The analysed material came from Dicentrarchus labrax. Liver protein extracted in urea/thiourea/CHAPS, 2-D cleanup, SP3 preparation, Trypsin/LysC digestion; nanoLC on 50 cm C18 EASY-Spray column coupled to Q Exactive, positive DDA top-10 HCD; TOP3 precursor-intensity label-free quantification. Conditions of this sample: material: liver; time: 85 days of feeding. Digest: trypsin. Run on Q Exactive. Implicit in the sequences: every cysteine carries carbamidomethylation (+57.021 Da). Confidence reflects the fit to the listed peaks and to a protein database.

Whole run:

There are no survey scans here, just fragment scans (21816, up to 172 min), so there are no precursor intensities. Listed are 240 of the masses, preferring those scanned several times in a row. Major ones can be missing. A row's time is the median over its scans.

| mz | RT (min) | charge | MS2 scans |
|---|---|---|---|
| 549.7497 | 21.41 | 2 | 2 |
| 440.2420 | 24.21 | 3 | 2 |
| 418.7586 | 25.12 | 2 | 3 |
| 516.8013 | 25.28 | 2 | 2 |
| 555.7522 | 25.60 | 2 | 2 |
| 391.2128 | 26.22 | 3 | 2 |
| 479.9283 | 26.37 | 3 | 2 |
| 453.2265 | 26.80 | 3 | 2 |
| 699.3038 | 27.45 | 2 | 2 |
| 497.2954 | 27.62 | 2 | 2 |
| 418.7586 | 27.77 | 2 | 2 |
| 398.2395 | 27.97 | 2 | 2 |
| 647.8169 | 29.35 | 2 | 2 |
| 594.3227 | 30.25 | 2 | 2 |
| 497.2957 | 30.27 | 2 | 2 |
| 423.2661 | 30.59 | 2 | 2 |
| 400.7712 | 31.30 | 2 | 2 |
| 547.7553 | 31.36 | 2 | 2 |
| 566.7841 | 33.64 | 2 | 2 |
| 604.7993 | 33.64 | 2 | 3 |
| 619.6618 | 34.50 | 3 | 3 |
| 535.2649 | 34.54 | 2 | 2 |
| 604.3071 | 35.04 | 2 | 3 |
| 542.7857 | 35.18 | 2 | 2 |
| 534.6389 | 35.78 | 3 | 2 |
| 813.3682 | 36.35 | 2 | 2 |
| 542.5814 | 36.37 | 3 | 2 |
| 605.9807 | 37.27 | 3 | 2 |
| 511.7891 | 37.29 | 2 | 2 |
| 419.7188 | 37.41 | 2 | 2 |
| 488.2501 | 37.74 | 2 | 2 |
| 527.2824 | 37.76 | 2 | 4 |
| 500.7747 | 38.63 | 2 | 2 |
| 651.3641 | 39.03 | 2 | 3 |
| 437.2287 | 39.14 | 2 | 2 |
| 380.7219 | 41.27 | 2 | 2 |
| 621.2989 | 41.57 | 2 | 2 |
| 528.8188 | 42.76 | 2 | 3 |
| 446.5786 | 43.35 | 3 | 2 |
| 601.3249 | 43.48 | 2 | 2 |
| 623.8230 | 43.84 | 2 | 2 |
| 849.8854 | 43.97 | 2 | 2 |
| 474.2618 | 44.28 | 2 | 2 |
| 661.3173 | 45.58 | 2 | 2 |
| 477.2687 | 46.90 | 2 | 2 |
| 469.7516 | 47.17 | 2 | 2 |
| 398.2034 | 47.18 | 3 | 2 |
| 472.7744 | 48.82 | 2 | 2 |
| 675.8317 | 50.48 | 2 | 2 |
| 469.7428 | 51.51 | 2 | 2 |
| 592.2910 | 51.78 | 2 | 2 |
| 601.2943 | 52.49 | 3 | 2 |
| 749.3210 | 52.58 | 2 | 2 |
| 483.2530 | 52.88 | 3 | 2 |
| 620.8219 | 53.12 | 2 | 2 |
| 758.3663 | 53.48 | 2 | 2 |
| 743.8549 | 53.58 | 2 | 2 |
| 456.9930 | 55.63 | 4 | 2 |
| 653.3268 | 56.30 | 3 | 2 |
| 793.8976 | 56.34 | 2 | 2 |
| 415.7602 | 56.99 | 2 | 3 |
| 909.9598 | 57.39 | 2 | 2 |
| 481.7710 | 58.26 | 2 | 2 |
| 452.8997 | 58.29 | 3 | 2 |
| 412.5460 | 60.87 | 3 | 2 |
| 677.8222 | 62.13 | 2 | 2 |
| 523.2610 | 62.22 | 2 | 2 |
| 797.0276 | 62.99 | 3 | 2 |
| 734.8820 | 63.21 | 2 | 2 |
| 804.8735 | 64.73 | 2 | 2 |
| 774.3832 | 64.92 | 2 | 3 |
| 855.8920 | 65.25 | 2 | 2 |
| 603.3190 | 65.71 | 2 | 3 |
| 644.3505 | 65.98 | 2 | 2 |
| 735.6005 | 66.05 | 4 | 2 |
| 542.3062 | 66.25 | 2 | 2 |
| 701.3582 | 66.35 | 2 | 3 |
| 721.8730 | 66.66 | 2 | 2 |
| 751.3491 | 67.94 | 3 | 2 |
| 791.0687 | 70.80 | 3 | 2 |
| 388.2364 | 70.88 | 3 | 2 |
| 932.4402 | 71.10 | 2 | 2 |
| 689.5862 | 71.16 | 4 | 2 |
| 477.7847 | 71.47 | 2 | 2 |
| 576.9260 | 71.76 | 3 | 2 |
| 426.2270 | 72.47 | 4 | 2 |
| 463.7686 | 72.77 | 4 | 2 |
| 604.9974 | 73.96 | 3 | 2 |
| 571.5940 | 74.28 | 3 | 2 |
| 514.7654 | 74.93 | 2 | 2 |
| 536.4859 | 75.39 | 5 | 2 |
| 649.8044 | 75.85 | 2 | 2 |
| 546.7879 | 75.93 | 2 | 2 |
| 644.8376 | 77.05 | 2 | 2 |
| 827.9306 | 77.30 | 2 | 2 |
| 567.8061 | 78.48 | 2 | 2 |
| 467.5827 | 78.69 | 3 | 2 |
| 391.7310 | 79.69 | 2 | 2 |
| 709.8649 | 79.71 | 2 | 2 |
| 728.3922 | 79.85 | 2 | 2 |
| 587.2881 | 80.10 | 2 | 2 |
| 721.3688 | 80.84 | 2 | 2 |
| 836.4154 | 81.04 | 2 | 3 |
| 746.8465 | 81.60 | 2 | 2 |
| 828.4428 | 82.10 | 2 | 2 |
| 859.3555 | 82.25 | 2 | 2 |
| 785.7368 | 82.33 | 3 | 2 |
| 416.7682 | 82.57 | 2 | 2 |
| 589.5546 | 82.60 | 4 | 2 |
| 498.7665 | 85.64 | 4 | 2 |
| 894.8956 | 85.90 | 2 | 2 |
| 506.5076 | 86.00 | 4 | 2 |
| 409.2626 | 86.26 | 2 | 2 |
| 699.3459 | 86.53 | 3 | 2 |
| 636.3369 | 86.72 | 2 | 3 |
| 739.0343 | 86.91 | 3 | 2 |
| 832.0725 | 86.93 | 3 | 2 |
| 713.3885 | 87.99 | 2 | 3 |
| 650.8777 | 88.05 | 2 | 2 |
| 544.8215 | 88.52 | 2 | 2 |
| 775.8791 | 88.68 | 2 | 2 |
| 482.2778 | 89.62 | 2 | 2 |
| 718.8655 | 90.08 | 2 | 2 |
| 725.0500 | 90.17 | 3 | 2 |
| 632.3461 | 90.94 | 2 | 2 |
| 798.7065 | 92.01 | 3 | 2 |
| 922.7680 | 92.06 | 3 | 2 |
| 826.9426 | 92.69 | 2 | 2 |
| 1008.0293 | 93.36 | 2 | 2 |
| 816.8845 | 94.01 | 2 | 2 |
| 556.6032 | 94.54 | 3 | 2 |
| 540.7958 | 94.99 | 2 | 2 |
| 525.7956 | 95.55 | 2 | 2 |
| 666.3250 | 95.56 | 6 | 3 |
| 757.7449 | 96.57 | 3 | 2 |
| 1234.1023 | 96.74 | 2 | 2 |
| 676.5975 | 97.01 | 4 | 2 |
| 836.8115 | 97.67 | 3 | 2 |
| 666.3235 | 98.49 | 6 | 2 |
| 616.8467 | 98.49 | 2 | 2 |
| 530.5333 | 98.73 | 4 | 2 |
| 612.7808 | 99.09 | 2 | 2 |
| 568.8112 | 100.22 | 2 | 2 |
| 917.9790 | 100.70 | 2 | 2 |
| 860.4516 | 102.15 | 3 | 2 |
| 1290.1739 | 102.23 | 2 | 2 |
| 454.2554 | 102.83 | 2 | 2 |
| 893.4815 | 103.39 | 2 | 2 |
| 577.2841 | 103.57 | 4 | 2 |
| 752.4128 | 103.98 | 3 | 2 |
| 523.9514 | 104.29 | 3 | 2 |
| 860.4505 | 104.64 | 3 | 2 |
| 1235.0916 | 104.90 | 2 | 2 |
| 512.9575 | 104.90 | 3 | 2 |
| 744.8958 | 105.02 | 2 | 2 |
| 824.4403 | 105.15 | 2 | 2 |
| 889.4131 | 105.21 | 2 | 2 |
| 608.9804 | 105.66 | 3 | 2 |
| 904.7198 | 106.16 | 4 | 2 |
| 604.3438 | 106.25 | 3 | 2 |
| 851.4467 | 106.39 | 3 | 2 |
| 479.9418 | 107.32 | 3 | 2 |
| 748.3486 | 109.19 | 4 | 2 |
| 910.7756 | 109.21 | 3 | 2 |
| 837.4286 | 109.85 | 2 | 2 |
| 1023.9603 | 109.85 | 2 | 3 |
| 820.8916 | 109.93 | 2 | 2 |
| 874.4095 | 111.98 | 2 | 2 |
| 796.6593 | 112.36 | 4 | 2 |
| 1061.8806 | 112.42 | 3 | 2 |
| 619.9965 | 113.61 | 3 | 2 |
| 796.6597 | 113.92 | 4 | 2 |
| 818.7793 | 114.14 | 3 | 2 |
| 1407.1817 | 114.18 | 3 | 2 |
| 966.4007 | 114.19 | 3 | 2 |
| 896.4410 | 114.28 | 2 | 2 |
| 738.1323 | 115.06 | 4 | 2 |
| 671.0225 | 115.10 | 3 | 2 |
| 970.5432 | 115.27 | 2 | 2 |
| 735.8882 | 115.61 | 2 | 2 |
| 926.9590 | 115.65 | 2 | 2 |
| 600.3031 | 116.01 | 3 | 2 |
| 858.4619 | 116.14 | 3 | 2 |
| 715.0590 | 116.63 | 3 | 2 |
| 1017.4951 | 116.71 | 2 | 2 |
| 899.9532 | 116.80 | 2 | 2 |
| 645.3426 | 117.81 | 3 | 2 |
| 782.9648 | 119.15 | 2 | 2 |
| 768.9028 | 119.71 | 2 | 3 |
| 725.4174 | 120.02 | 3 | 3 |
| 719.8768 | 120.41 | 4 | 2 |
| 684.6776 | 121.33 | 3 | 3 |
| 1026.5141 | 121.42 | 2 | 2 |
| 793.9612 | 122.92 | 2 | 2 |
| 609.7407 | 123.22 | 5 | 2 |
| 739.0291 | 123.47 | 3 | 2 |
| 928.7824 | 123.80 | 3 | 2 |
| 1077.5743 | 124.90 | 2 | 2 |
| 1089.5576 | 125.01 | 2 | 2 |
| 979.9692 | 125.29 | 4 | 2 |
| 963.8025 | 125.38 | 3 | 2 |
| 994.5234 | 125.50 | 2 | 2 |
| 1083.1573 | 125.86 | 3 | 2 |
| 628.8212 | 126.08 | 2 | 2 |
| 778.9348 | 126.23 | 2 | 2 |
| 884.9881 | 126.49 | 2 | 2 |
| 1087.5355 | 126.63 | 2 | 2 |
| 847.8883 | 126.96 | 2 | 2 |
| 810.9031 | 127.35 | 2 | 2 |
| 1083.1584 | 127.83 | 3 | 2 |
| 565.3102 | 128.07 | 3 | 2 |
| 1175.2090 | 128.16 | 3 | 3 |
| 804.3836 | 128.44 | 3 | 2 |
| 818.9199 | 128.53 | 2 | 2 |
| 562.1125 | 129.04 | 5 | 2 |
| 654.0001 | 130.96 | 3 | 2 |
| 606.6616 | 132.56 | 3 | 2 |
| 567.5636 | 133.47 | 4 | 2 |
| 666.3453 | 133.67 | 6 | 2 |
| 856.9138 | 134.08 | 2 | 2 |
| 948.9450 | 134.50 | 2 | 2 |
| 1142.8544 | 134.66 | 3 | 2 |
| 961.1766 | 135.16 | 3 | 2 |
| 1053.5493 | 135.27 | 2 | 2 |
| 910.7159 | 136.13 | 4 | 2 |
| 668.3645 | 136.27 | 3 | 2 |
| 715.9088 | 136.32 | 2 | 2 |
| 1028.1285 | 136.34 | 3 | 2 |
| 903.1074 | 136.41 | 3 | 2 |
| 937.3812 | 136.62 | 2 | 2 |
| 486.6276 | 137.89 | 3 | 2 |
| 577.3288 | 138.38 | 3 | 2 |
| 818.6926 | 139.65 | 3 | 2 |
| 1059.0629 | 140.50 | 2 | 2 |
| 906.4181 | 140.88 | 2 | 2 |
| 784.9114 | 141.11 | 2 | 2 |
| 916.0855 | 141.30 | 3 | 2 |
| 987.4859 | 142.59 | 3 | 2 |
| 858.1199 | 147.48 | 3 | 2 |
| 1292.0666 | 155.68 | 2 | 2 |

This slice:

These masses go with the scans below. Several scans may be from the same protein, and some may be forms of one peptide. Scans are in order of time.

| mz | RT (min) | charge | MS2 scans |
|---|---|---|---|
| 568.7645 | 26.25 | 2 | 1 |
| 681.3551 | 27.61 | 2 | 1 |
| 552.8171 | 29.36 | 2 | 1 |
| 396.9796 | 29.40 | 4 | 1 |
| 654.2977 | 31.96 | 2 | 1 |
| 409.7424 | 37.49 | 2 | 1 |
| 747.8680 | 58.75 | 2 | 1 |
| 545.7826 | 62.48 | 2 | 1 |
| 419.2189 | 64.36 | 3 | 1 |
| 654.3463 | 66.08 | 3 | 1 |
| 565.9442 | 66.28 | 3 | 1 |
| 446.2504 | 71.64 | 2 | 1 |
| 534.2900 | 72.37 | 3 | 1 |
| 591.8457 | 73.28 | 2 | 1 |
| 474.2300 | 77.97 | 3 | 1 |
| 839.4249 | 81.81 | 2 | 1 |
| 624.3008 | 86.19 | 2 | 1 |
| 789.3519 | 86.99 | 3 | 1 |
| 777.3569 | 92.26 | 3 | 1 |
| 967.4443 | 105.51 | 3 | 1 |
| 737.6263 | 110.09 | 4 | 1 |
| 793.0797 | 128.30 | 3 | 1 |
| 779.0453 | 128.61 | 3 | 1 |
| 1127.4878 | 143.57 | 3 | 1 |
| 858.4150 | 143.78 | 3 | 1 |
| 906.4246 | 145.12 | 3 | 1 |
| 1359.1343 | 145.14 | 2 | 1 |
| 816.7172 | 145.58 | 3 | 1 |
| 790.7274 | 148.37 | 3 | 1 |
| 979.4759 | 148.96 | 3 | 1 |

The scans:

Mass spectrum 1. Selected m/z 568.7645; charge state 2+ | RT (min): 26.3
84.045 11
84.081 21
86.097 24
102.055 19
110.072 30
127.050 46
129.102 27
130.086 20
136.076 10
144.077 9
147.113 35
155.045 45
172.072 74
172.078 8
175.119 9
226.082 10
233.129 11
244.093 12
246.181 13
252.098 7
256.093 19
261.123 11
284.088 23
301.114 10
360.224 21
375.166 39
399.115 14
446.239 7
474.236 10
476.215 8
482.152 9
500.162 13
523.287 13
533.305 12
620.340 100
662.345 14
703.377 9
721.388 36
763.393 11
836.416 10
First choice: GNEDTPYNVK [very high, 99%]
Ions assigned: y1 = 147.113, y2 = 246.181, y3 = 360.224, y4 = 523.287, y5 = 620.340, y6 = 721.388, y7 = 836.416, b2 = 172.072, b3 = 301.114, y1-H2O = 129.102, y1-NH3 = 130.086, y6-H2O = 703.377, b2-NH3 = 155.045, b3-NH3 = 284.088, b4-NH3 = 399.115, b5-NH3 = 500.162, a2 = 144.077, int NE-H2O = 226.082, int PY-CO = 233.129, int NE = 244.093, int PY = 261.123, int PYN = 375.166, int PYNV = 474.236, int TPYN = 476.215, Imm-E-H2O = 84.045, Imm-K-NH3 = 84.081, Imm-E = 102.055, Imm-Y = 136.076

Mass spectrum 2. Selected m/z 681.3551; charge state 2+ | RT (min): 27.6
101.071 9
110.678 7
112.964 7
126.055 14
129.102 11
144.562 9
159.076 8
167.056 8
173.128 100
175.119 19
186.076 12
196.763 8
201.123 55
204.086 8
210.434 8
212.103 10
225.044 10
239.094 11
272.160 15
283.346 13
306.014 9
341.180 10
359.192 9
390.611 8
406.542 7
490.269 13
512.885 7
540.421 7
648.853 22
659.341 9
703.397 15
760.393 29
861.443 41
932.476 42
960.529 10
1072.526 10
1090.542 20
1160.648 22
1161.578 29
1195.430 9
First choice: TVASAATTNEIQR [very high, 99%]
Ions assigned: y1 = 175.119, y5 = 659.341, y6 = 760.393, y7 = 861.443, y8 = 932.476, y10 = 1090.542, y11 = 1161.578, b2 = 201.123, b3 = 272.160, b4 = 359.192, y10-H2O = 1072.526, b4-H2O = 341.180, a2 = 173.128, int AS = 159.076, Imm-Q = 101.071

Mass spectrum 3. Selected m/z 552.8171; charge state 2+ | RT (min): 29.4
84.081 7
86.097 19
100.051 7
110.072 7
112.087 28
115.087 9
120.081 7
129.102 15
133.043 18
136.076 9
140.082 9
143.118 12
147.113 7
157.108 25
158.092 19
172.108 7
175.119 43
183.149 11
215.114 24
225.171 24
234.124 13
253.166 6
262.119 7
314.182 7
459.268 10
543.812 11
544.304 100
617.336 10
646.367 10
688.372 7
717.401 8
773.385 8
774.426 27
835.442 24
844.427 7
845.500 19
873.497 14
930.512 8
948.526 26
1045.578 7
First choice: RLGGYVAGVGR [very high, 99%]
Ions assigned: y1 = 175.119, y5 = 459.268, y9 = 835.442, y10 = 948.526, b6 = 646.367, b7 = 717.401, b8 = 774.426, b9 = 873.497, b10 = 930.512, y1-H2O = 157.108, y1-NH3 = 158.092, y2-NH3 = 215.114, y3-NH3 = 314.182, b2-NH3 = 253.166, a9 = 845.500, precursor-H2O 2+ = 543.812, precursor-NH3 2+ = 544.304, Imm-L/I = 86.097, Imm-R-NH3 = 112.087, Imm-Y = 136.076

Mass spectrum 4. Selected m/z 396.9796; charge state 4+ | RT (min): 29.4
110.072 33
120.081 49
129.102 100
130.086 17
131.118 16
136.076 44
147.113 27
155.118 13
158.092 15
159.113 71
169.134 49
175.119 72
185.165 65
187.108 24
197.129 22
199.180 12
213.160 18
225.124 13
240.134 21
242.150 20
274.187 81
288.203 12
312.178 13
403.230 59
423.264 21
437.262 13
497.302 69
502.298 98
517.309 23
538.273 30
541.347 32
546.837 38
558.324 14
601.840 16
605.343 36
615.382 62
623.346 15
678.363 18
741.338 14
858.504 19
First choice: VLQEKEDKLVEVR [very high, 99%]
Ions assigned: y1 = 175.119, y2 = 274.187, y3 = 403.230, y4 = 502.298, y5 = 615.382, y7 = 858.504, y9 2+ = 558.324, b2 = 213.160, y1-NH3 = 158.092, y11-NH3 2+ = 678.363, a2 = 185.165

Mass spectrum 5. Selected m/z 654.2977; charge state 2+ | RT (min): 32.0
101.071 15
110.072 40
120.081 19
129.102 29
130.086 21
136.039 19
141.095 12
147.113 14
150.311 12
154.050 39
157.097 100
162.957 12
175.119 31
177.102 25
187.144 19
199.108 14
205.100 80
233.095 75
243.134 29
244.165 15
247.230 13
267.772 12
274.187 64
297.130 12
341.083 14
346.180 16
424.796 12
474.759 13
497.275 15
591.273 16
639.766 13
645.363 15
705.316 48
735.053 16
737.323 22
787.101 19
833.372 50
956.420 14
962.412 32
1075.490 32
First choice: TMLEQNSDDVR [very high, 99%]
Ions assigned: y1 = 175.119, y2 = 274.187, y5 = 591.273, y6 = 705.316, y7 = 833.372, y8 = 962.412, b2 = 233.095, b3 = 346.180, a2 = 205.100, int LE = 243.134, Imm-Q = 101.071

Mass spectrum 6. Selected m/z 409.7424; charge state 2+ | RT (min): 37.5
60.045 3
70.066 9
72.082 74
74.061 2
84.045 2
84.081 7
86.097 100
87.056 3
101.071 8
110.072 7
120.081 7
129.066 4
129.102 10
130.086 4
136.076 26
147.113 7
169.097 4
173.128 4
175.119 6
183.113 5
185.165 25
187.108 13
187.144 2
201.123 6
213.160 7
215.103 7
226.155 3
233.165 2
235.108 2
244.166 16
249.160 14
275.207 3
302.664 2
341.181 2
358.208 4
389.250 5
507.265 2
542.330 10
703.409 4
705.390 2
First choice: LYALNPK [very high, 99%]
Ions assigned: y1 = 147.113, y2 = 244.166, y3 = 358.208, y5 = 542.330, y6 = 705.390, y1-H2O = 129.102, y1-NH3 = 130.086, y2-H2O = 226.155, y3-NH3 = 341.181, a2 = 249.160, int YA = 235.108, Imm-P = 70.066, Imm-K-NH3 = 84.081, Imm-L/I = 86.097, Imm-N = 87.056, Imm-Y = 136.076

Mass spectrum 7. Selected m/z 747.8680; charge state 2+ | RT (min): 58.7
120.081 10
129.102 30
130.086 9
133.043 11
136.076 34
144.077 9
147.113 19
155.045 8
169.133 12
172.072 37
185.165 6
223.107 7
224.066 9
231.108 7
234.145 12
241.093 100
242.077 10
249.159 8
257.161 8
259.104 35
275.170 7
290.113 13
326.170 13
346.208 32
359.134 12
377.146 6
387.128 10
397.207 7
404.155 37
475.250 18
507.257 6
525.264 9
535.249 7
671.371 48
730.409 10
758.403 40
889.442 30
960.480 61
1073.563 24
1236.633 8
First choice: NGSYIAMSPVEAQK [very high, 99%]
Ions assigned: y1 = 147.113, y2 = 275.170, y3 = 346.208, y4 = 475.250, y6 = 671.371, y7 = 758.403, y8 = 889.442, y9 = 960.480, y10 = 1073.563, y11 = 1236.633, b2 = 172.072, b3 = 259.104, b5 = 535.249, y1-H2O = 129.102, y1-NH3 = 130.086, y2-H2O = 257.161, b2-NH3 = 155.045, b3-H2O = 241.093, b3-NH3 = 242.077, b4-H2O = 404.155, a2 = 144.077, a3 = 231.108, a5 = 507.257, int PVE = 326.170, int PVEA = 397.207, int PVEAQ = 525.264, Imm-Y = 136.076

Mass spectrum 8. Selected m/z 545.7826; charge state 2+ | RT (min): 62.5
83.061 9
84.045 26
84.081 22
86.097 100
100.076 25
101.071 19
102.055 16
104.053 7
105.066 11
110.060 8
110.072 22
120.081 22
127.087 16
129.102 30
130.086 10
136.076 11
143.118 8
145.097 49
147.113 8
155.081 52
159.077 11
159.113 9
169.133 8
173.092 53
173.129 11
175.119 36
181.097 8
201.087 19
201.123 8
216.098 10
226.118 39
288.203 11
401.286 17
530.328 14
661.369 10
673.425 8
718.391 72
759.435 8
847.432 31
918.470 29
First choice: ATAEGMELLR [very high, 99%]
Ions assigned: y1 = 175.119, y2 = 288.203, y3 = 401.286, y4 = 530.328, y5 = 661.369, y6 = 718.391, y7 = 847.432, y8 = 918.470, b2 = 173.092, b2-H2O = 155.081, b3-H2O = 226.118, a2 = 145.097, int AE = 201.087, Imm-E-H2O = 84.045, Imm-L/I = 86.097, Imm-E = 102.055, Imm-M = 104.053

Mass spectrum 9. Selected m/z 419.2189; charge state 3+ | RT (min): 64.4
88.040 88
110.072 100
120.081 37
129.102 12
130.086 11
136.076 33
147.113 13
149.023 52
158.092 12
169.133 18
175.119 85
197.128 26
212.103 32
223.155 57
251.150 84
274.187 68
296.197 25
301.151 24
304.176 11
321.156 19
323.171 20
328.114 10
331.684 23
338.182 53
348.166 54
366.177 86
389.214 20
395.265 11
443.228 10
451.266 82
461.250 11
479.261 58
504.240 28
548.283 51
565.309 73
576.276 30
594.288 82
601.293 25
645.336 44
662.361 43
First choice: HLDLDPNLYR [very high, 99%]
Ions assigned: y1 = 175.119, y2 = 338.182, y3 = 451.266, y4 = 565.309, y5 = 662.361, y5 2+ = 331.684, b2 = 251.150, b3 = 366.177, b4 = 479.261, b5 = 594.288, y1-NH3 = 158.092, y2-NH3 = 321.156, y4-NH3 = 548.283, y5-NH3 = 645.336, y5-NH3 2+ = 323.171, b3-H2O = 348.166, b4-H2O = 461.250, b5-H2O = 576.276, a2 = 223.155, int PN = 212.103, Imm-D = 88.040, Imm-H = 110.072, Imm-Y = 136.076

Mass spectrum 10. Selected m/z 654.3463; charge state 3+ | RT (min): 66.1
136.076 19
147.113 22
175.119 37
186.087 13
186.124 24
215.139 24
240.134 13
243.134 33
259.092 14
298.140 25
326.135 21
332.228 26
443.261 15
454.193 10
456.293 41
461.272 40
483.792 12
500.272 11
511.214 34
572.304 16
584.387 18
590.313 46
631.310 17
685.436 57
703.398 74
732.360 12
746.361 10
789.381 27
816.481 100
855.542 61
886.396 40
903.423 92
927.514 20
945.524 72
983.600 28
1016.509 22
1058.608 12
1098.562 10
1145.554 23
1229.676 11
First choice: KLEEMTGNIELLEEGKK [very high, 99%]
Ions assigned: y1 = 147.113, y3 = 332.228, y4 = 461.272, y5 = 590.313, y6 = 703.398, y7 = 816.481, y8 = 945.524, y9 = 1058.608, y11 = 1229.676, b4 = 500.272, b5 = 631.310, b6 = 732.360, b7 = 789.381, b8 = 903.423, b9 = 1016.509, b10 = 1145.554, y4-H2O = 443.261, y5-H2O = 572.304, y8-H2O = 927.514, b8-NH3 = 886.396, int GK = 186.124, int LE-CO = 215.139, int LE = 243.134, int EE = 259.092

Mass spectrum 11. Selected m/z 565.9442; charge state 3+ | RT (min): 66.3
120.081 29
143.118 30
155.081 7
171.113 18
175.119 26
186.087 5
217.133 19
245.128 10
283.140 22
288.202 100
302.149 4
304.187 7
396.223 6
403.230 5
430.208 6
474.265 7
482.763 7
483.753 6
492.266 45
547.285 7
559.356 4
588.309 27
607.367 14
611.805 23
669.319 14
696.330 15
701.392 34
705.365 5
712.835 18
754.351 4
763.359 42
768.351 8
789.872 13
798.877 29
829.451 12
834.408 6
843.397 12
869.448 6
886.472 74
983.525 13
First choice: VATSDEELEDLYRR [very high, 99%]
Ions assigned: y1 = 175.119, y4 = 607.367, y4 2+ = 304.187, y7 2+ = 482.763, y8 2+ = 547.285, y9 2+ = 611.805, y10 2+ = 669.319, y11 2+ = 712.835, y12 2+ = 763.359, y13 2+ = 798.877, b2 = 171.113, y5-NH3 = 705.365, y6-NH3 = 834.408, y12-H2O 2+ = 754.351, y13-H2O 2+ = 789.872, a2 = 143.118
Probably mixed in: FPGQLNADLR, 2+, precursor 565.80. Ions: b2 = 245.128, y2 = 288.202, b3 = 302.149, y3 = 403.230, b4 = 430.208, y4 = 474.265, y5 = 588.309, y6 = 701.392, y7 = 829.451, b8 = 843.397, y8 = 886.472, y9 = 983.525

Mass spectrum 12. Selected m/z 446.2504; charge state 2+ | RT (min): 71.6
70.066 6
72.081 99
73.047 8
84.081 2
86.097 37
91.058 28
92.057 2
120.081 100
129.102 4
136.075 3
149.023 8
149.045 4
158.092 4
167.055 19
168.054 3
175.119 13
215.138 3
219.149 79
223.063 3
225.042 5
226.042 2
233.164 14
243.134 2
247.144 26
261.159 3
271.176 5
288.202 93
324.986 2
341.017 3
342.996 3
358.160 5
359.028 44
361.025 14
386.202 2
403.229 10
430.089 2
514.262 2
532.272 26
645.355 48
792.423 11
First choice: VFIEDLR [very high, 99%]
Ions assigned: y1 = 175.119, y2 = 288.202, y3 = 403.229, y4 = 532.272, y5 = 645.355, y6 = 792.423, b2 = 247.144, y1-NH3 = 158.092, y2-NH3 = 271.176, y3-NH3 = 386.202, y4-H2O = 514.262, a2 = 219.149, int IE-CO = 215.138, int FI-CO = 233.164, int IE = 243.134, int FI = 261.159, int IED = 358.160, Imm-V = 72.081, Imm-L/I = 86.097, Imm-F = 120.081

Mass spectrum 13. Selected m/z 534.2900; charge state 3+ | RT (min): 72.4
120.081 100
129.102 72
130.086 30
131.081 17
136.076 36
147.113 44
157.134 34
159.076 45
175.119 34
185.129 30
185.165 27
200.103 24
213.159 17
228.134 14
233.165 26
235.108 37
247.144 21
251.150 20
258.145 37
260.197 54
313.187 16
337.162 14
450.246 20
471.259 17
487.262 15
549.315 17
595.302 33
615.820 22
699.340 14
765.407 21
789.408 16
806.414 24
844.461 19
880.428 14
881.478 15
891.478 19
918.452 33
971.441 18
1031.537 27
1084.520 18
First choice: TGVLAQLEEERDLK [very high, 99%]
Ions assigned: y1 = 147.113, y2 = 260.197, y6 = 789.408, y7 = 918.452, y8 = 1031.537, y10 2+ = 615.820, b2 = 159.076, b3 = 258.145, y1-H2O = 129.102, y1-NH3 = 130.086, a2 = 131.081, int LAQ = 313.187

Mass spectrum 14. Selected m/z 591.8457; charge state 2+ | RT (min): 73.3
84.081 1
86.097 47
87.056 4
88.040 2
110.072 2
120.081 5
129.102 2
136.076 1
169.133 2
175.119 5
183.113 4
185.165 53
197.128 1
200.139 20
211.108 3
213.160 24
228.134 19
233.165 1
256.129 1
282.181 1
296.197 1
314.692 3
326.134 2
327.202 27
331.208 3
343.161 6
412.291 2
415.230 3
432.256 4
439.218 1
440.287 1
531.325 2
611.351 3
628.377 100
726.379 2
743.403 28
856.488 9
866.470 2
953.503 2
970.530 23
First choice: VINIDPVTGVR [very high, 99%]
Ions assigned: y1 = 175.119, y3 = 331.208, y4 = 432.256, y5 = 531.325, y6 = 628.377, y6 2+ = 314.692, y7 = 743.403, y8 = 856.488, y9 = 970.530, b2 = 213.160, b3 = 327.202, b4 = 440.287, y4-NH3 = 415.230, y6-NH3 = 611.351, y7-NH3 = 726.379, y9-NH3 = 953.503, a2 = 185.165, a4 = 412.291, int PV-CO = 169.133, int PV = 197.128, int IN-CO = 200.139, int IN = 228.134, int NID = 343.161, Imm-L/I = 86.097, Imm-N = 87.056, Imm-D = 88.040

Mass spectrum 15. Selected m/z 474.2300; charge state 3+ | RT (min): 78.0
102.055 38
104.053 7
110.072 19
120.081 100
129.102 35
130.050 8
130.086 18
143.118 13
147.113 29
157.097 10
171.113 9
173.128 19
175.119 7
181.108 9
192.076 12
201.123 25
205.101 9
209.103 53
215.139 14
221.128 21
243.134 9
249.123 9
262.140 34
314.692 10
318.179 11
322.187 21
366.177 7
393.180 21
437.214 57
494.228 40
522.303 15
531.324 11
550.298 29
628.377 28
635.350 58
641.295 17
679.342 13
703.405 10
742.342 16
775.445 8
First choice: AHLDIETFTMDK [very high, 99%]
Ions assigned: y1 = 147.113, y2 = 262.140, y3 = 393.180, y4 = 494.228, y5 = 641.295, y6 = 742.342, b2 = 209.103, b3 = 322.187, b4 = 437.214, b5 = 550.298, b6 = 679.342, y1-H2O = 129.102, y1-NH3 = 130.086, a2 = 181.108, a5 = 522.303, int IE-CO = 215.139, int TF-CO = 221.128, int IE = 243.134, int TF = 249.123, int HLD = 366.177, Imm-E = 102.055, Imm-M = 104.053, Imm-H = 110.072, Imm-F = 120.081

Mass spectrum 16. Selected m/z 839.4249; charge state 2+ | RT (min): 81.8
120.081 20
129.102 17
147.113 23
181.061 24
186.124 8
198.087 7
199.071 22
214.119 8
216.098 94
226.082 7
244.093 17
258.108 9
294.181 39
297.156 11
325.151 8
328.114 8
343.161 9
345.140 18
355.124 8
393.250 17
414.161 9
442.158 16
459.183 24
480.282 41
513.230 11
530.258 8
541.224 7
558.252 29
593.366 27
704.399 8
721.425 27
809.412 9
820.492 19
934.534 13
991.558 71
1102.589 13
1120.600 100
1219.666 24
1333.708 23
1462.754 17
First choice: SQENVEGNVQLSVFK [very high, 99%]
Ions assigned: y1 = 147.113, y2 = 294.181, y3 = 393.250, y4 = 480.282, y5 = 593.366, y6 = 721.425, y7 = 820.492, y8 = 934.534, y9 = 991.558, y10 = 1120.600, y11 = 1219.666, y12 = 1333.708, y13 = 1462.754, b2 = 216.098, b3 = 345.140, b4 = 459.183, b5 = 558.252, y1-H2O = 129.102, y6-NH3 = 704.399, y10-H2O = 1102.589, b2-H2O = 198.087, b2-NH3 = 199.071, b3-NH3 = 328.114, b4-NH3 = 442.158, b5-NH3 = 541.224, a5 = 530.258, int NV-CO = 186.124, int NV = 214.119, int EN-H2O = 226.082, int EN = 244.093, int QE = 258.108, int ENV-H2O = 325.151, int ENV = 343.161, Imm-F = 120.081

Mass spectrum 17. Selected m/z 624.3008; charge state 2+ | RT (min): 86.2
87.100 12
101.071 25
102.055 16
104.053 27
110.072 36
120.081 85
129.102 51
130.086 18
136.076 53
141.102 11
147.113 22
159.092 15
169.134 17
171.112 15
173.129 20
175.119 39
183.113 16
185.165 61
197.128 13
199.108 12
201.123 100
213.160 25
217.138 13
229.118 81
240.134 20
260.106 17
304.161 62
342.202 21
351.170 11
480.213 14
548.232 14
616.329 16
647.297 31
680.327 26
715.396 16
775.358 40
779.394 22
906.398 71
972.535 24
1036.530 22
First choice: DLIMQVEDER [very high, 99%]
Ions assigned: y1 = 175.119, y2 = 304.161, y4 = 548.232, y5 = 647.297, y6 = 775.358, y7 = 906.398, b2 = 229.118, b3 = 342.202, a2 = 201.123, int MQ = 260.106, Imm-Q = 101.071, Imm-E = 102.055, Imm-M = 104.053

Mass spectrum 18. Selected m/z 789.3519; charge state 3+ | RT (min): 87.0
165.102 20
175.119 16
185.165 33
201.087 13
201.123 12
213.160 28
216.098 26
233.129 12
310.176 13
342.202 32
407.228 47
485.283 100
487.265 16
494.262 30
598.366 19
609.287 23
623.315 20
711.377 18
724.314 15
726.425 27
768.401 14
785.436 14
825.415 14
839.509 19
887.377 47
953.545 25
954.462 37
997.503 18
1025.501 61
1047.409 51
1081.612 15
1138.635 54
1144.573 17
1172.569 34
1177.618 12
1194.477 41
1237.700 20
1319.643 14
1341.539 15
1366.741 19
First choice: ERPQTVGGEAFFCYDDSPYK [very high, 99%]
Ions assigned: y2 = 310.176, y3 = 407.228, y4 = 494.262, y5 = 609.287, y6 = 724.314, y7 = 887.377, y8 = 1047.409, y9 = 1194.477, y10 = 1341.539, b6 = 711.377, b7 = 768.401, b8 = 825.415, b9 = 954.462, b10 = 1025.501, b11 = 1172.569, b12 = 1319.643, a10 = 997.503, a11 = 1144.573, int EA = 201.087, int TV = 201.123
Probably mixed in: IVEVGQNLQIPGGVR, 2+, precursor 789.95. Ions: y1 = 175.119, b2 = 213.160, b3 = 342.202, y5 = 485.283, y6 = 598.366, y7 = 726.425, y8 = 839.509, y9 = 953.545, y10 = 1081.612, y11 = 1138.635, y12 = 1237.700, y13 = 1366.741

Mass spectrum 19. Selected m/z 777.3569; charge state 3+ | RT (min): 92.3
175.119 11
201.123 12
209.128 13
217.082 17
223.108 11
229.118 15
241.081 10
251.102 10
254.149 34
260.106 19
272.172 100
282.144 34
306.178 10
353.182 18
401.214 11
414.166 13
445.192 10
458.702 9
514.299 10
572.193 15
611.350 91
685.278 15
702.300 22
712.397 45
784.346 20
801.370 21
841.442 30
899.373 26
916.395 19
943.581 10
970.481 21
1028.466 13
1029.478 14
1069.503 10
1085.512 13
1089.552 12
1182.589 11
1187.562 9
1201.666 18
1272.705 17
First choice: QCHYLVDLDTDEETPLEPR [very high, 99%]
Ions assigned: y1 = 175.119, y2 = 272.172, y3 = 401.214, y4 = 514.299, y5 = 611.350, y5 2+ = 306.178, y6 = 712.397, y7 = 841.442, y8 = 970.481, y9 = 1085.512, b5 = 702.300, b6 = 801.370, b7 = 916.395, b7 2+ = 458.702, b8 = 1029.478, b4-NH3 = 572.193, b5-NH3 = 685.278, b6-NH3 = 784.346, b7-NH3 = 899.373, int DL-CO = 201.123, int DT = 217.082, int DL = 229.118, int DLDT = 445.192

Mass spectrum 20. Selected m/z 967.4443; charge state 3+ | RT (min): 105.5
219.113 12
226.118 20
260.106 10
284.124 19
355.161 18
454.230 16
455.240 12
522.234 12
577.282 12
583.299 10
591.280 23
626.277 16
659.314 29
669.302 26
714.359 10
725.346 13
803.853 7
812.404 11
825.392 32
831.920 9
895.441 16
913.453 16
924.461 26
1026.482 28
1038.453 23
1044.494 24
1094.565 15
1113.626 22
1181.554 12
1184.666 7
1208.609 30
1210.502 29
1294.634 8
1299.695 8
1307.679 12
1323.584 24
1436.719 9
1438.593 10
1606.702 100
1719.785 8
First choice: AFVHQSAATMHLPADIGDYTDFYSSR [very high, 99%]
Ions assigned: y5 = 659.314, y8 = 1038.453, y10 = 1210.502, y11 = 1323.584, y14 = 1606.702, y14 2+ = 803.853, y15 = 1719.785, b2 = 219.113, b4 = 455.240, b5 = 583.299, b8 = 812.404, b9 = 913.453, b10 = 1044.494, b11 = 1181.554, b11 2+ = 591.280, b12 = 1294.634, b9-H2O = 895.441, b10-H2O = 1026.482, int PAD = 284.124, int PADIG = 454.230

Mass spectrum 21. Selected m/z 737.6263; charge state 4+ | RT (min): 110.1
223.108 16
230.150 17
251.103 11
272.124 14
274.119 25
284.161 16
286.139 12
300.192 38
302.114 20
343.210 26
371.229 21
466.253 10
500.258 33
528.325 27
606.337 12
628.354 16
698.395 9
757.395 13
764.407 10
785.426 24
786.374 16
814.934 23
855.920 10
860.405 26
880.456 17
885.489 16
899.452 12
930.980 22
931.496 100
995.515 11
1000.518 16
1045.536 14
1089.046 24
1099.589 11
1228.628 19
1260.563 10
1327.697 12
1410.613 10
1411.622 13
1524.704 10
First choice: SIVAVDWSTQTMTSLVEVDKEKPNNR [very high, 99%]
Ions assigned: y4 = 500.258, y5 = 628.354, y6 = 757.395, y7 = 885.489, y8 = 1000.518, y9 = 1099.589, y10 = 1228.628, y11 = 1327.697, y13 2+ = 764.407, y14 2+ = 814.934, y15 2+ = 880.456, y16 2+ = 930.980, y18 2+ = 1045.536, y19 2+ = 1089.046, b3 = 300.192, b4 = 371.229, int WS = 274.119, int AVD = 286.139, int DW = 302.114

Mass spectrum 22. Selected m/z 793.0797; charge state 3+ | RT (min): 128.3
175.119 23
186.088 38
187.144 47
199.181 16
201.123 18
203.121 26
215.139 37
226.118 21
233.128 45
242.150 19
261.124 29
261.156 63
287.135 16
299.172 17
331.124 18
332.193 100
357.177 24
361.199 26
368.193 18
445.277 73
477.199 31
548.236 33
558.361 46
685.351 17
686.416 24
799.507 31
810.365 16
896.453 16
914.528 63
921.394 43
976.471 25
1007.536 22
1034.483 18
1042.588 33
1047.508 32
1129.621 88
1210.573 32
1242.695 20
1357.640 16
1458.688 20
First choice: LTPYTDASTGQLSQDLQLLANK [very high, 99%]
Ions assigned: y2 = 261.156, y3 = 332.193, y4 = 445.277, y5 = 558.361, y6 = 686.416, y7 = 799.507, y8 = 914.528, y9 = 1042.588, y10 = 1129.621, y11 = 1242.695, b2 = 215.139, a2 = 187.144, int GQ = 186.088, int LS = 201.123, int PY-CO = 233.128, int QL = 242.150, int PY = 261.124, int TGQ = 287.135, int GQL = 299.172, int SQD = 331.124, int QDL = 357.177, int PYTD = 477.199, int PYTDA = 548.236
Probably mixed in: AGANVMQTFTFYASDDKLENR, 3+, precursor 793.37. Ions: y1 = 175.119, y8 = 976.471, y9 = 1047.508, y10 = 1210.573, y11 = 1357.640, y12 = 1458.688

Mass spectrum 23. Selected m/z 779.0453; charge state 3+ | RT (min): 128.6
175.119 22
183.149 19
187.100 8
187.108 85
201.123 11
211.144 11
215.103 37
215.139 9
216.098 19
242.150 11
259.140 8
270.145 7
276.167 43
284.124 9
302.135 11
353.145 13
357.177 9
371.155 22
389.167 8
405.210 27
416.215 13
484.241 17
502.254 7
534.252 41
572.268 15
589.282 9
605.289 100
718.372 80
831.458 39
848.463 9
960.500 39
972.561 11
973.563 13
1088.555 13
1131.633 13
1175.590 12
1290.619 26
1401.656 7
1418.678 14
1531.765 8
First choice: DVSSLSSQLQDSQELLAEETR [very high, 99%]
Ions assigned: y1 = 175.119, y2 = 276.167, y3 = 405.210, y4 = 534.252, y5 = 605.289, y6 = 718.372, y7 = 831.458, y8 = 960.500, y9 = 1088.555, y10 = 1175.590, y11 = 1290.619, y12 = 1418.678, y13 = 1531.765, b2 = 215.103, b3 = 302.135, b4 = 389.167, b5 = 502.254, b6 = 589.282, y2-NH3 = 259.140, y12-NH3 = 1401.656, b3-H2O = 284.124, b4-H2O = 371.155, b5-H2O = 484.241, a2 = 187.108, int SL = 201.123, int SQ = 216.098, int QL = 242.150, int LQD = 357.177, int LSSQ = 416.215

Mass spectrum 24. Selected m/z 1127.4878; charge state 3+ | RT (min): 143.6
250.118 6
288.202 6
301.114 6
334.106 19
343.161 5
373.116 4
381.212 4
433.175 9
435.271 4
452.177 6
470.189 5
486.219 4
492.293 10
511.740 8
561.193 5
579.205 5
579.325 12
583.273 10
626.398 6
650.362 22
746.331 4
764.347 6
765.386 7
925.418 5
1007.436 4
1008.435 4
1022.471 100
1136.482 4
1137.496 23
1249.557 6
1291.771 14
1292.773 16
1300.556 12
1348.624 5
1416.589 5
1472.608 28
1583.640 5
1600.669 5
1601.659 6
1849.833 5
First choice: DSPTSLYNEELVSMDVQGDYDPCDASGFIR [very high, 99%]
Ions assigned: y2 = 288.202, y3 = 435.271, y4 = 492.293, y5 = 579.325, y6 = 650.362, y7 = 765.386, y8 = 925.418, y9 = 1022.471, y9 2+ = 511.740, y10 = 1137.496, y11 = 1300.556, y13 = 1472.608, y14 = 1600.669, b7 = 764.347, b9 = 1007.436, b10 = 1136.482, b11 = 1249.557, b12 = 1348.624, y14-NH3 = 1583.640, b5-H2O = 470.189, b6-H2O = 583.273, b7-H2O = 746.331, int QGD = 301.114, int SMD = 334.106, int DVQ = 343.161, int DPC = 373.116, int VSMD = 433.175, int NEEL = 486.219, b9 isotope = 1008.435, y14 isotope = 1601.659

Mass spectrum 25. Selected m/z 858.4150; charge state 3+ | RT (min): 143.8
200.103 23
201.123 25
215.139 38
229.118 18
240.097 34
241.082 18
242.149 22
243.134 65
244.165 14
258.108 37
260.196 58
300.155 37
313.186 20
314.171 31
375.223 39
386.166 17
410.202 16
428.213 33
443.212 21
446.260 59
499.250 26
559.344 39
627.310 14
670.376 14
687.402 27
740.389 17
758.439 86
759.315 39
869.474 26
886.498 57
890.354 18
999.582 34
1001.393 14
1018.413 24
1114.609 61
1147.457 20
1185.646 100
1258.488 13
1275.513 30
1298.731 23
First choice: LEAESNDMQEQIADLQAQIADLK [very high, 99%]
Ions assigned: y2 = 260.196, y3 = 375.223, y4 = 446.260, y5 = 559.344, y6 = 687.402, y7 = 758.439, y8 = 886.498, y9 = 999.582, y10 = 1114.609, y11 = 1185.646, y12 = 1298.731, b2 = 243.134, b3 = 314.171, b4 = 443.212, b7 = 759.315, b8 = 890.354, b9 = 1018.413, b10 = 1147.457, b11 = 1275.513, y6-NH3 = 670.376, y8-NH3 = 869.474, b9-NH3 = 1001.393, b11-NH3 = 1258.488, a2 = 215.139, int QA = 200.103, int DL-CO = 201.123, int DL = 229.118, int QE-H2O = 240.097, int QI = 242.149, int QE = 258.108, int IAD = 300.155, int QIA = 313.186, int QEQ = 386.166, int QIAD = 428.213, int QEQI = 499.250

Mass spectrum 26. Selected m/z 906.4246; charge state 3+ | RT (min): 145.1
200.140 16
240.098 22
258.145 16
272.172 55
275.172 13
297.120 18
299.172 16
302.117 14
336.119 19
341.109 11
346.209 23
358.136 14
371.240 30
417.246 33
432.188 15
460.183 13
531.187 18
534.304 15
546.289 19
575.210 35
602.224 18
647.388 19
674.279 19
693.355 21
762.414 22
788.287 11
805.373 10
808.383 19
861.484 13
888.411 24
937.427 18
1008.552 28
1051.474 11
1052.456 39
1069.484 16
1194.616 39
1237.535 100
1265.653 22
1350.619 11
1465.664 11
First choice: EQGYDVITYLANIGQDEDFEAAQK [very high, 99%]
Ions assigned: y2 = 275.172, y3 = 346.209, y4 = 417.246, y5 = 546.289, y6 = 693.355, y7 = 808.383, y8 = 937.427, y9 = 1052.456, y11 = 1237.535, y12 = 1350.619, b7 = 805.373, b9 = 1069.484, y2-NH3 = 258.145, b2-H2O = 240.098, b3-H2O = 297.120, b4-H2O = 460.183, b5-H2O = 575.210, b6-H2O = 674.279, b8-H2O = 888.411, b9-H2O = 1051.474, int LAN = 299.172, int GYD = 336.119

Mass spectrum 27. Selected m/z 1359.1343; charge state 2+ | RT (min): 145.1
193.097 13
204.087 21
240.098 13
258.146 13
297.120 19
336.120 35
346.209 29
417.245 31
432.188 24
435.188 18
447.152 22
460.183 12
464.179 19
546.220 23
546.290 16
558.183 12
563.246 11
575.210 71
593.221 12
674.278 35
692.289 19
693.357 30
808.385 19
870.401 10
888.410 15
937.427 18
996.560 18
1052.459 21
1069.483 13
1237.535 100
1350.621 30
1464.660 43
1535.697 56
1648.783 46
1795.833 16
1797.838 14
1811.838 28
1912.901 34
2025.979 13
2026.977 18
The same neutral mass as scan 26, in a different charge state and at about the same time. Recurring here: that scan's y4, y5, y6, y7, y8, y9, y11 and y12.
First choice: EQGYDVITYLANIGQDEDFEAAQK [very high, 99%]
Ions assigned: y3 = 346.209, y4 = 417.245, y5 = 546.290, y6 = 693.357, y7 = 808.385, y8 = 937.427, y9 = 1052.459, y11 = 1237.535, y12 = 1350.621, y13 = 1464.660, y14 = 1535.697, y15 = 1648.783, y16 = 1811.838, y17 = 1912.901, y18 = 2025.979, b5 = 593.221, b6 = 692.289, b9 = 1069.483, y2-NH3 = 258.146, b2-H2O = 240.098, b3-H2O = 297.120, b4-H2O = 460.183, b5-H2O = 575.210, b6-H2O = 674.278, b8-H2O = 888.410, int GYD = 336.120, int GYDV = 435.188, int QGYD = 464.179, y18 isotope = 2026.977

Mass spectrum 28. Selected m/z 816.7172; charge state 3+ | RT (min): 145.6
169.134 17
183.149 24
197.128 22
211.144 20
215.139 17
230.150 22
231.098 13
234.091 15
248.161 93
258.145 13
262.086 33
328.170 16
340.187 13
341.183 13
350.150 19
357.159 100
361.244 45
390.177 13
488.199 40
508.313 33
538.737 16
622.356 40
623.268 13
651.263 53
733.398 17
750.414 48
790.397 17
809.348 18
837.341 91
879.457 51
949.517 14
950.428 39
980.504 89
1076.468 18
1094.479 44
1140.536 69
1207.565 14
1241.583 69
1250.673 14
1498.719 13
First choice: CPVMYWLSGLTCTEQNFITK [very high, 99%]
Ions assigned: y2 = 248.161, y3 = 361.244, y4 = 508.313, y5 = 622.356, y6 = 750.414, y7 = 879.457, y8 = 980.504, y9 = 1140.536, y10 = 1241.583, y13 = 1498.719, b3 = 357.159, b4 = 488.199, b5 = 651.263, b6 = 837.341, b7 = 950.428, b9 = 1094.479, b10 = 1207.565, y2-H2O = 230.150, b9-H2O = 1076.468, a5 = 623.268, a6 = 809.348, int PV-CO = 169.134, int PV = 197.128, int LT = 215.139, int TE = 231.098, int TC-CO = 234.091, int LSG = 258.145, int TC = 262.086, int PVM = 328.170, int YW = 350.150, int QNF = 390.177, int PVMYWL = 790.397

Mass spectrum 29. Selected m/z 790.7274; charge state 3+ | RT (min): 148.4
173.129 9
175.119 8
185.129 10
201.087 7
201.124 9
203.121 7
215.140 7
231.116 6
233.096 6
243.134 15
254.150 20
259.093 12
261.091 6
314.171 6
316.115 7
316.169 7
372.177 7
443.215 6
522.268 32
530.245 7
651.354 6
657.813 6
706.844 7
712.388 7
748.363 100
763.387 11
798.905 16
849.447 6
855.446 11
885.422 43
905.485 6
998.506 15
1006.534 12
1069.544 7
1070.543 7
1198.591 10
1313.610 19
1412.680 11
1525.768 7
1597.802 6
First choice: ASLEEMLALVDEALHPEPYSR [very high, 99%]
Ions assigned: y1 = 175.119, y4 = 522.268, y6 = 748.363, y7 = 885.422, y7 2+ = 443.215, y8 = 998.506, y9 = 1069.544, y10 = 1198.591, y11 = 1313.610, y12 = 1412.680, y12 2+ = 706.844, y13 = 1525.768, y13 2+ = 763.387, y14 2+ = 798.905, y15 2+ = 855.446, b5 = 530.245, b3-H2O = 254.150, int SL-CO = 173.129, int LA = 185.129, int EA = 201.087, int SL = 201.124, int LE-CO = 215.140, int EM-CO = 233.096, int LE = 243.134, int EE = 259.093, int EM = 261.091, int EAL = 314.171, int DEA = 316.115, int MLA = 316.169, int LEE = 372.177, y9 isotope = 1070.543

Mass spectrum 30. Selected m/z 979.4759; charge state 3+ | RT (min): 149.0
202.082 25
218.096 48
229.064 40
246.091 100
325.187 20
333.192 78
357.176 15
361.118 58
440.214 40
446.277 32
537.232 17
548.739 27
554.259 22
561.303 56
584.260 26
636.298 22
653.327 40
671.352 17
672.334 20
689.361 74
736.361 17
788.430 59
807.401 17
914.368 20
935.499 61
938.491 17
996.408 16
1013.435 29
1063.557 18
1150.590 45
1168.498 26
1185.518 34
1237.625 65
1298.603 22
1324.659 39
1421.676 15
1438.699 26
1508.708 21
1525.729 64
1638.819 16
First choice: NMDPLNDNVTALLSNSSSQFVQDLWK [very high, 99%]
Ions assigned: y2 = 333.192, y3 = 446.277, y4 = 561.303, y5 = 689.361, y6 = 788.430, y7 = 935.499, y8 = 1063.557, y9 = 1150.590, y10 = 1237.625, y11 = 1324.659, y12 = 1438.699, y13 = 1525.729, y14 = 1638.819, b2 = 246.091, b3 = 361.118, b8 = 914.368, b9 = 1013.435, b11 = 1185.518, b12 = 1298.603, y5-H2O = 671.352, y5-NH3 = 672.334, y12-NH3 = 1421.676, y13-NH3 = 1508.708, b2-NH3 = 229.064, b9-NH3 = 996.408, b11-NH3 = 1168.498, a2 = 218.096, int SN = 202.082, int PLN = 325.187, int QDL = 357.176, int DPLN = 440.214, int PLNDN = 554.259, int PLNDNV = 653.327

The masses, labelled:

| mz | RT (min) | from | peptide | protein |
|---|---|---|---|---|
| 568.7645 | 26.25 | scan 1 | GNEDTPYNVK | hsd3b7 |
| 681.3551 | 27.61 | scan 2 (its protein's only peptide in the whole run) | TVASAATTNEIQR | reps1 (rests on one peptide) |
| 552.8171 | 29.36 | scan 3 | RLGGYVAGVGR | rgn |
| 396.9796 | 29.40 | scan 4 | VLQEKEDKLVEVR | hsd3b7 |
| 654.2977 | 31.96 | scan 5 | TMLEQNSDDVR | Apolipoprotein Eb (A0A8C4DAF8) |
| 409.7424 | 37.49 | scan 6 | LYALNPK | scarb2a |
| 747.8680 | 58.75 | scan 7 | NGSYIAMSPVEAQK | scarb2a |
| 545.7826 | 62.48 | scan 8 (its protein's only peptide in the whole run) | ATAEGMELLR | tRNA-dihydrouridine(20a/20b) synthase [NAD(P)+]-like (A0A8C4DYY7) (rests on one peptide) |
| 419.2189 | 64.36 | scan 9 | HLDLDPNLYR | myh11a |
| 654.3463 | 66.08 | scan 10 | KLEEMTGNIELLEEGKK | myh11a |
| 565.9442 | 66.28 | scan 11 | VATSDEELEDLYRR | ephx1 |
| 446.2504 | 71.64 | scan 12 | VFIEDLR | ASS |
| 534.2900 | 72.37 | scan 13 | TGVLAQLEEERDLK | myh11a |
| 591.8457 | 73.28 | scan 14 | VINIDPVTGVR | rgn |
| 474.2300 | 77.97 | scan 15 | AHLDIETFTMDK | ASS |
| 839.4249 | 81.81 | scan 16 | SQENVEGNVQLSVFK | ASS |
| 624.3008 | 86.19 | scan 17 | DLIMQVEDER | myh11a |
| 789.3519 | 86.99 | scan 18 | ERPQTVGGEAFFCYDDSPYK | hsd3b7 |
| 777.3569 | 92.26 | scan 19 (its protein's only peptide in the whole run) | QCHYLVDLDTDEETPLEPR | alg9 (rests on one peptide) |
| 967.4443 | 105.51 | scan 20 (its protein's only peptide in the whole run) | AFVHQSAATMHLPADIGDYTDFYSSR | fah (rests on one peptide) |
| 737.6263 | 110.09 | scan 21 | SIVAVDWSTQTMTSLVEVDKEKPNNR | rgn |
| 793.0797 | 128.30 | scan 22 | LTPYTDASTGQLSQDLQLLANK | Apolipoprotein Eb (A0A8C4DAF8) |
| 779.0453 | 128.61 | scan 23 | DVSSLSSQLQDSQELLAEETR | myh11a |
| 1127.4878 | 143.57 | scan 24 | DSPTSLYNEELVSMDVQGDYDPCDASGFIR | ASS |
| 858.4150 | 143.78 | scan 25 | LEAESNDMQEQIADLQAQIADLK | myh11a |
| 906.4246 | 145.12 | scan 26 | EQGYDVITYLANIGQDEDFEAAQK | ASS |
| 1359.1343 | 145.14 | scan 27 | EQGYDVITYLANIGQDEDFEAAQK | ASS |
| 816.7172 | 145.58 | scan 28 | CPVMYWLSGLTCTEQNFITK | esd |
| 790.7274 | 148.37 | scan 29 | ASLEEMLALVDEALHPEPYSR | galk2 |
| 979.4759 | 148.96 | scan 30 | NMDPLNDNVTALLSNSSSQFVQDLWK | myh11a |

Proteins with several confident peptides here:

- Scans 1, 4 and 18: 3 peptides of Hydroxy-delta-5-steroid dehydrogenase, 3 beta- and steroid delta-isomerase (hsd3b7, A0A8C4ES60). These scans cover residues 26-38, 143-152 and 245-264 of its 366 residues.
- Scans 3, 14 and 21: 3 peptides of Regucalcin (rgn, A0A8P4GAU6). These scans cover residues 66-102 and 197-207 of its 272 residues.
- Scans 5 and 22: 2 peptides of Apolipoprotein Eb (A0A8C4DAF8). These scans cover residues 87-108 and 129-139 of its 276 residues.
- Scans 6 and 7: 2 peptides of Lysosome membrane protein 2 (scarb2a, A0A8C4DEG6). These scans cover residues 111-117 and 516-529 of its 530 residues.
- Scans 9, 10, 13, 17, 23, 25 and 30: 7 peptides of Myosin heavy chain 11 (myh11a, A0A8C4HPL7). These scans cover residues 602-627, 760-769, 779-792, 1067-1089, 1316-1336, 1386-1402 and 1860-1869 of its 1943 residues.
- Scans 12, 15, 16, 24, 26 and 27: 5 peptides of Argininosuccinate synthase (ASS, A0A162BRL2). These scans cover residues 26-49, 59-65, 293-304, 341-355 and 364-393 of its 413 residues.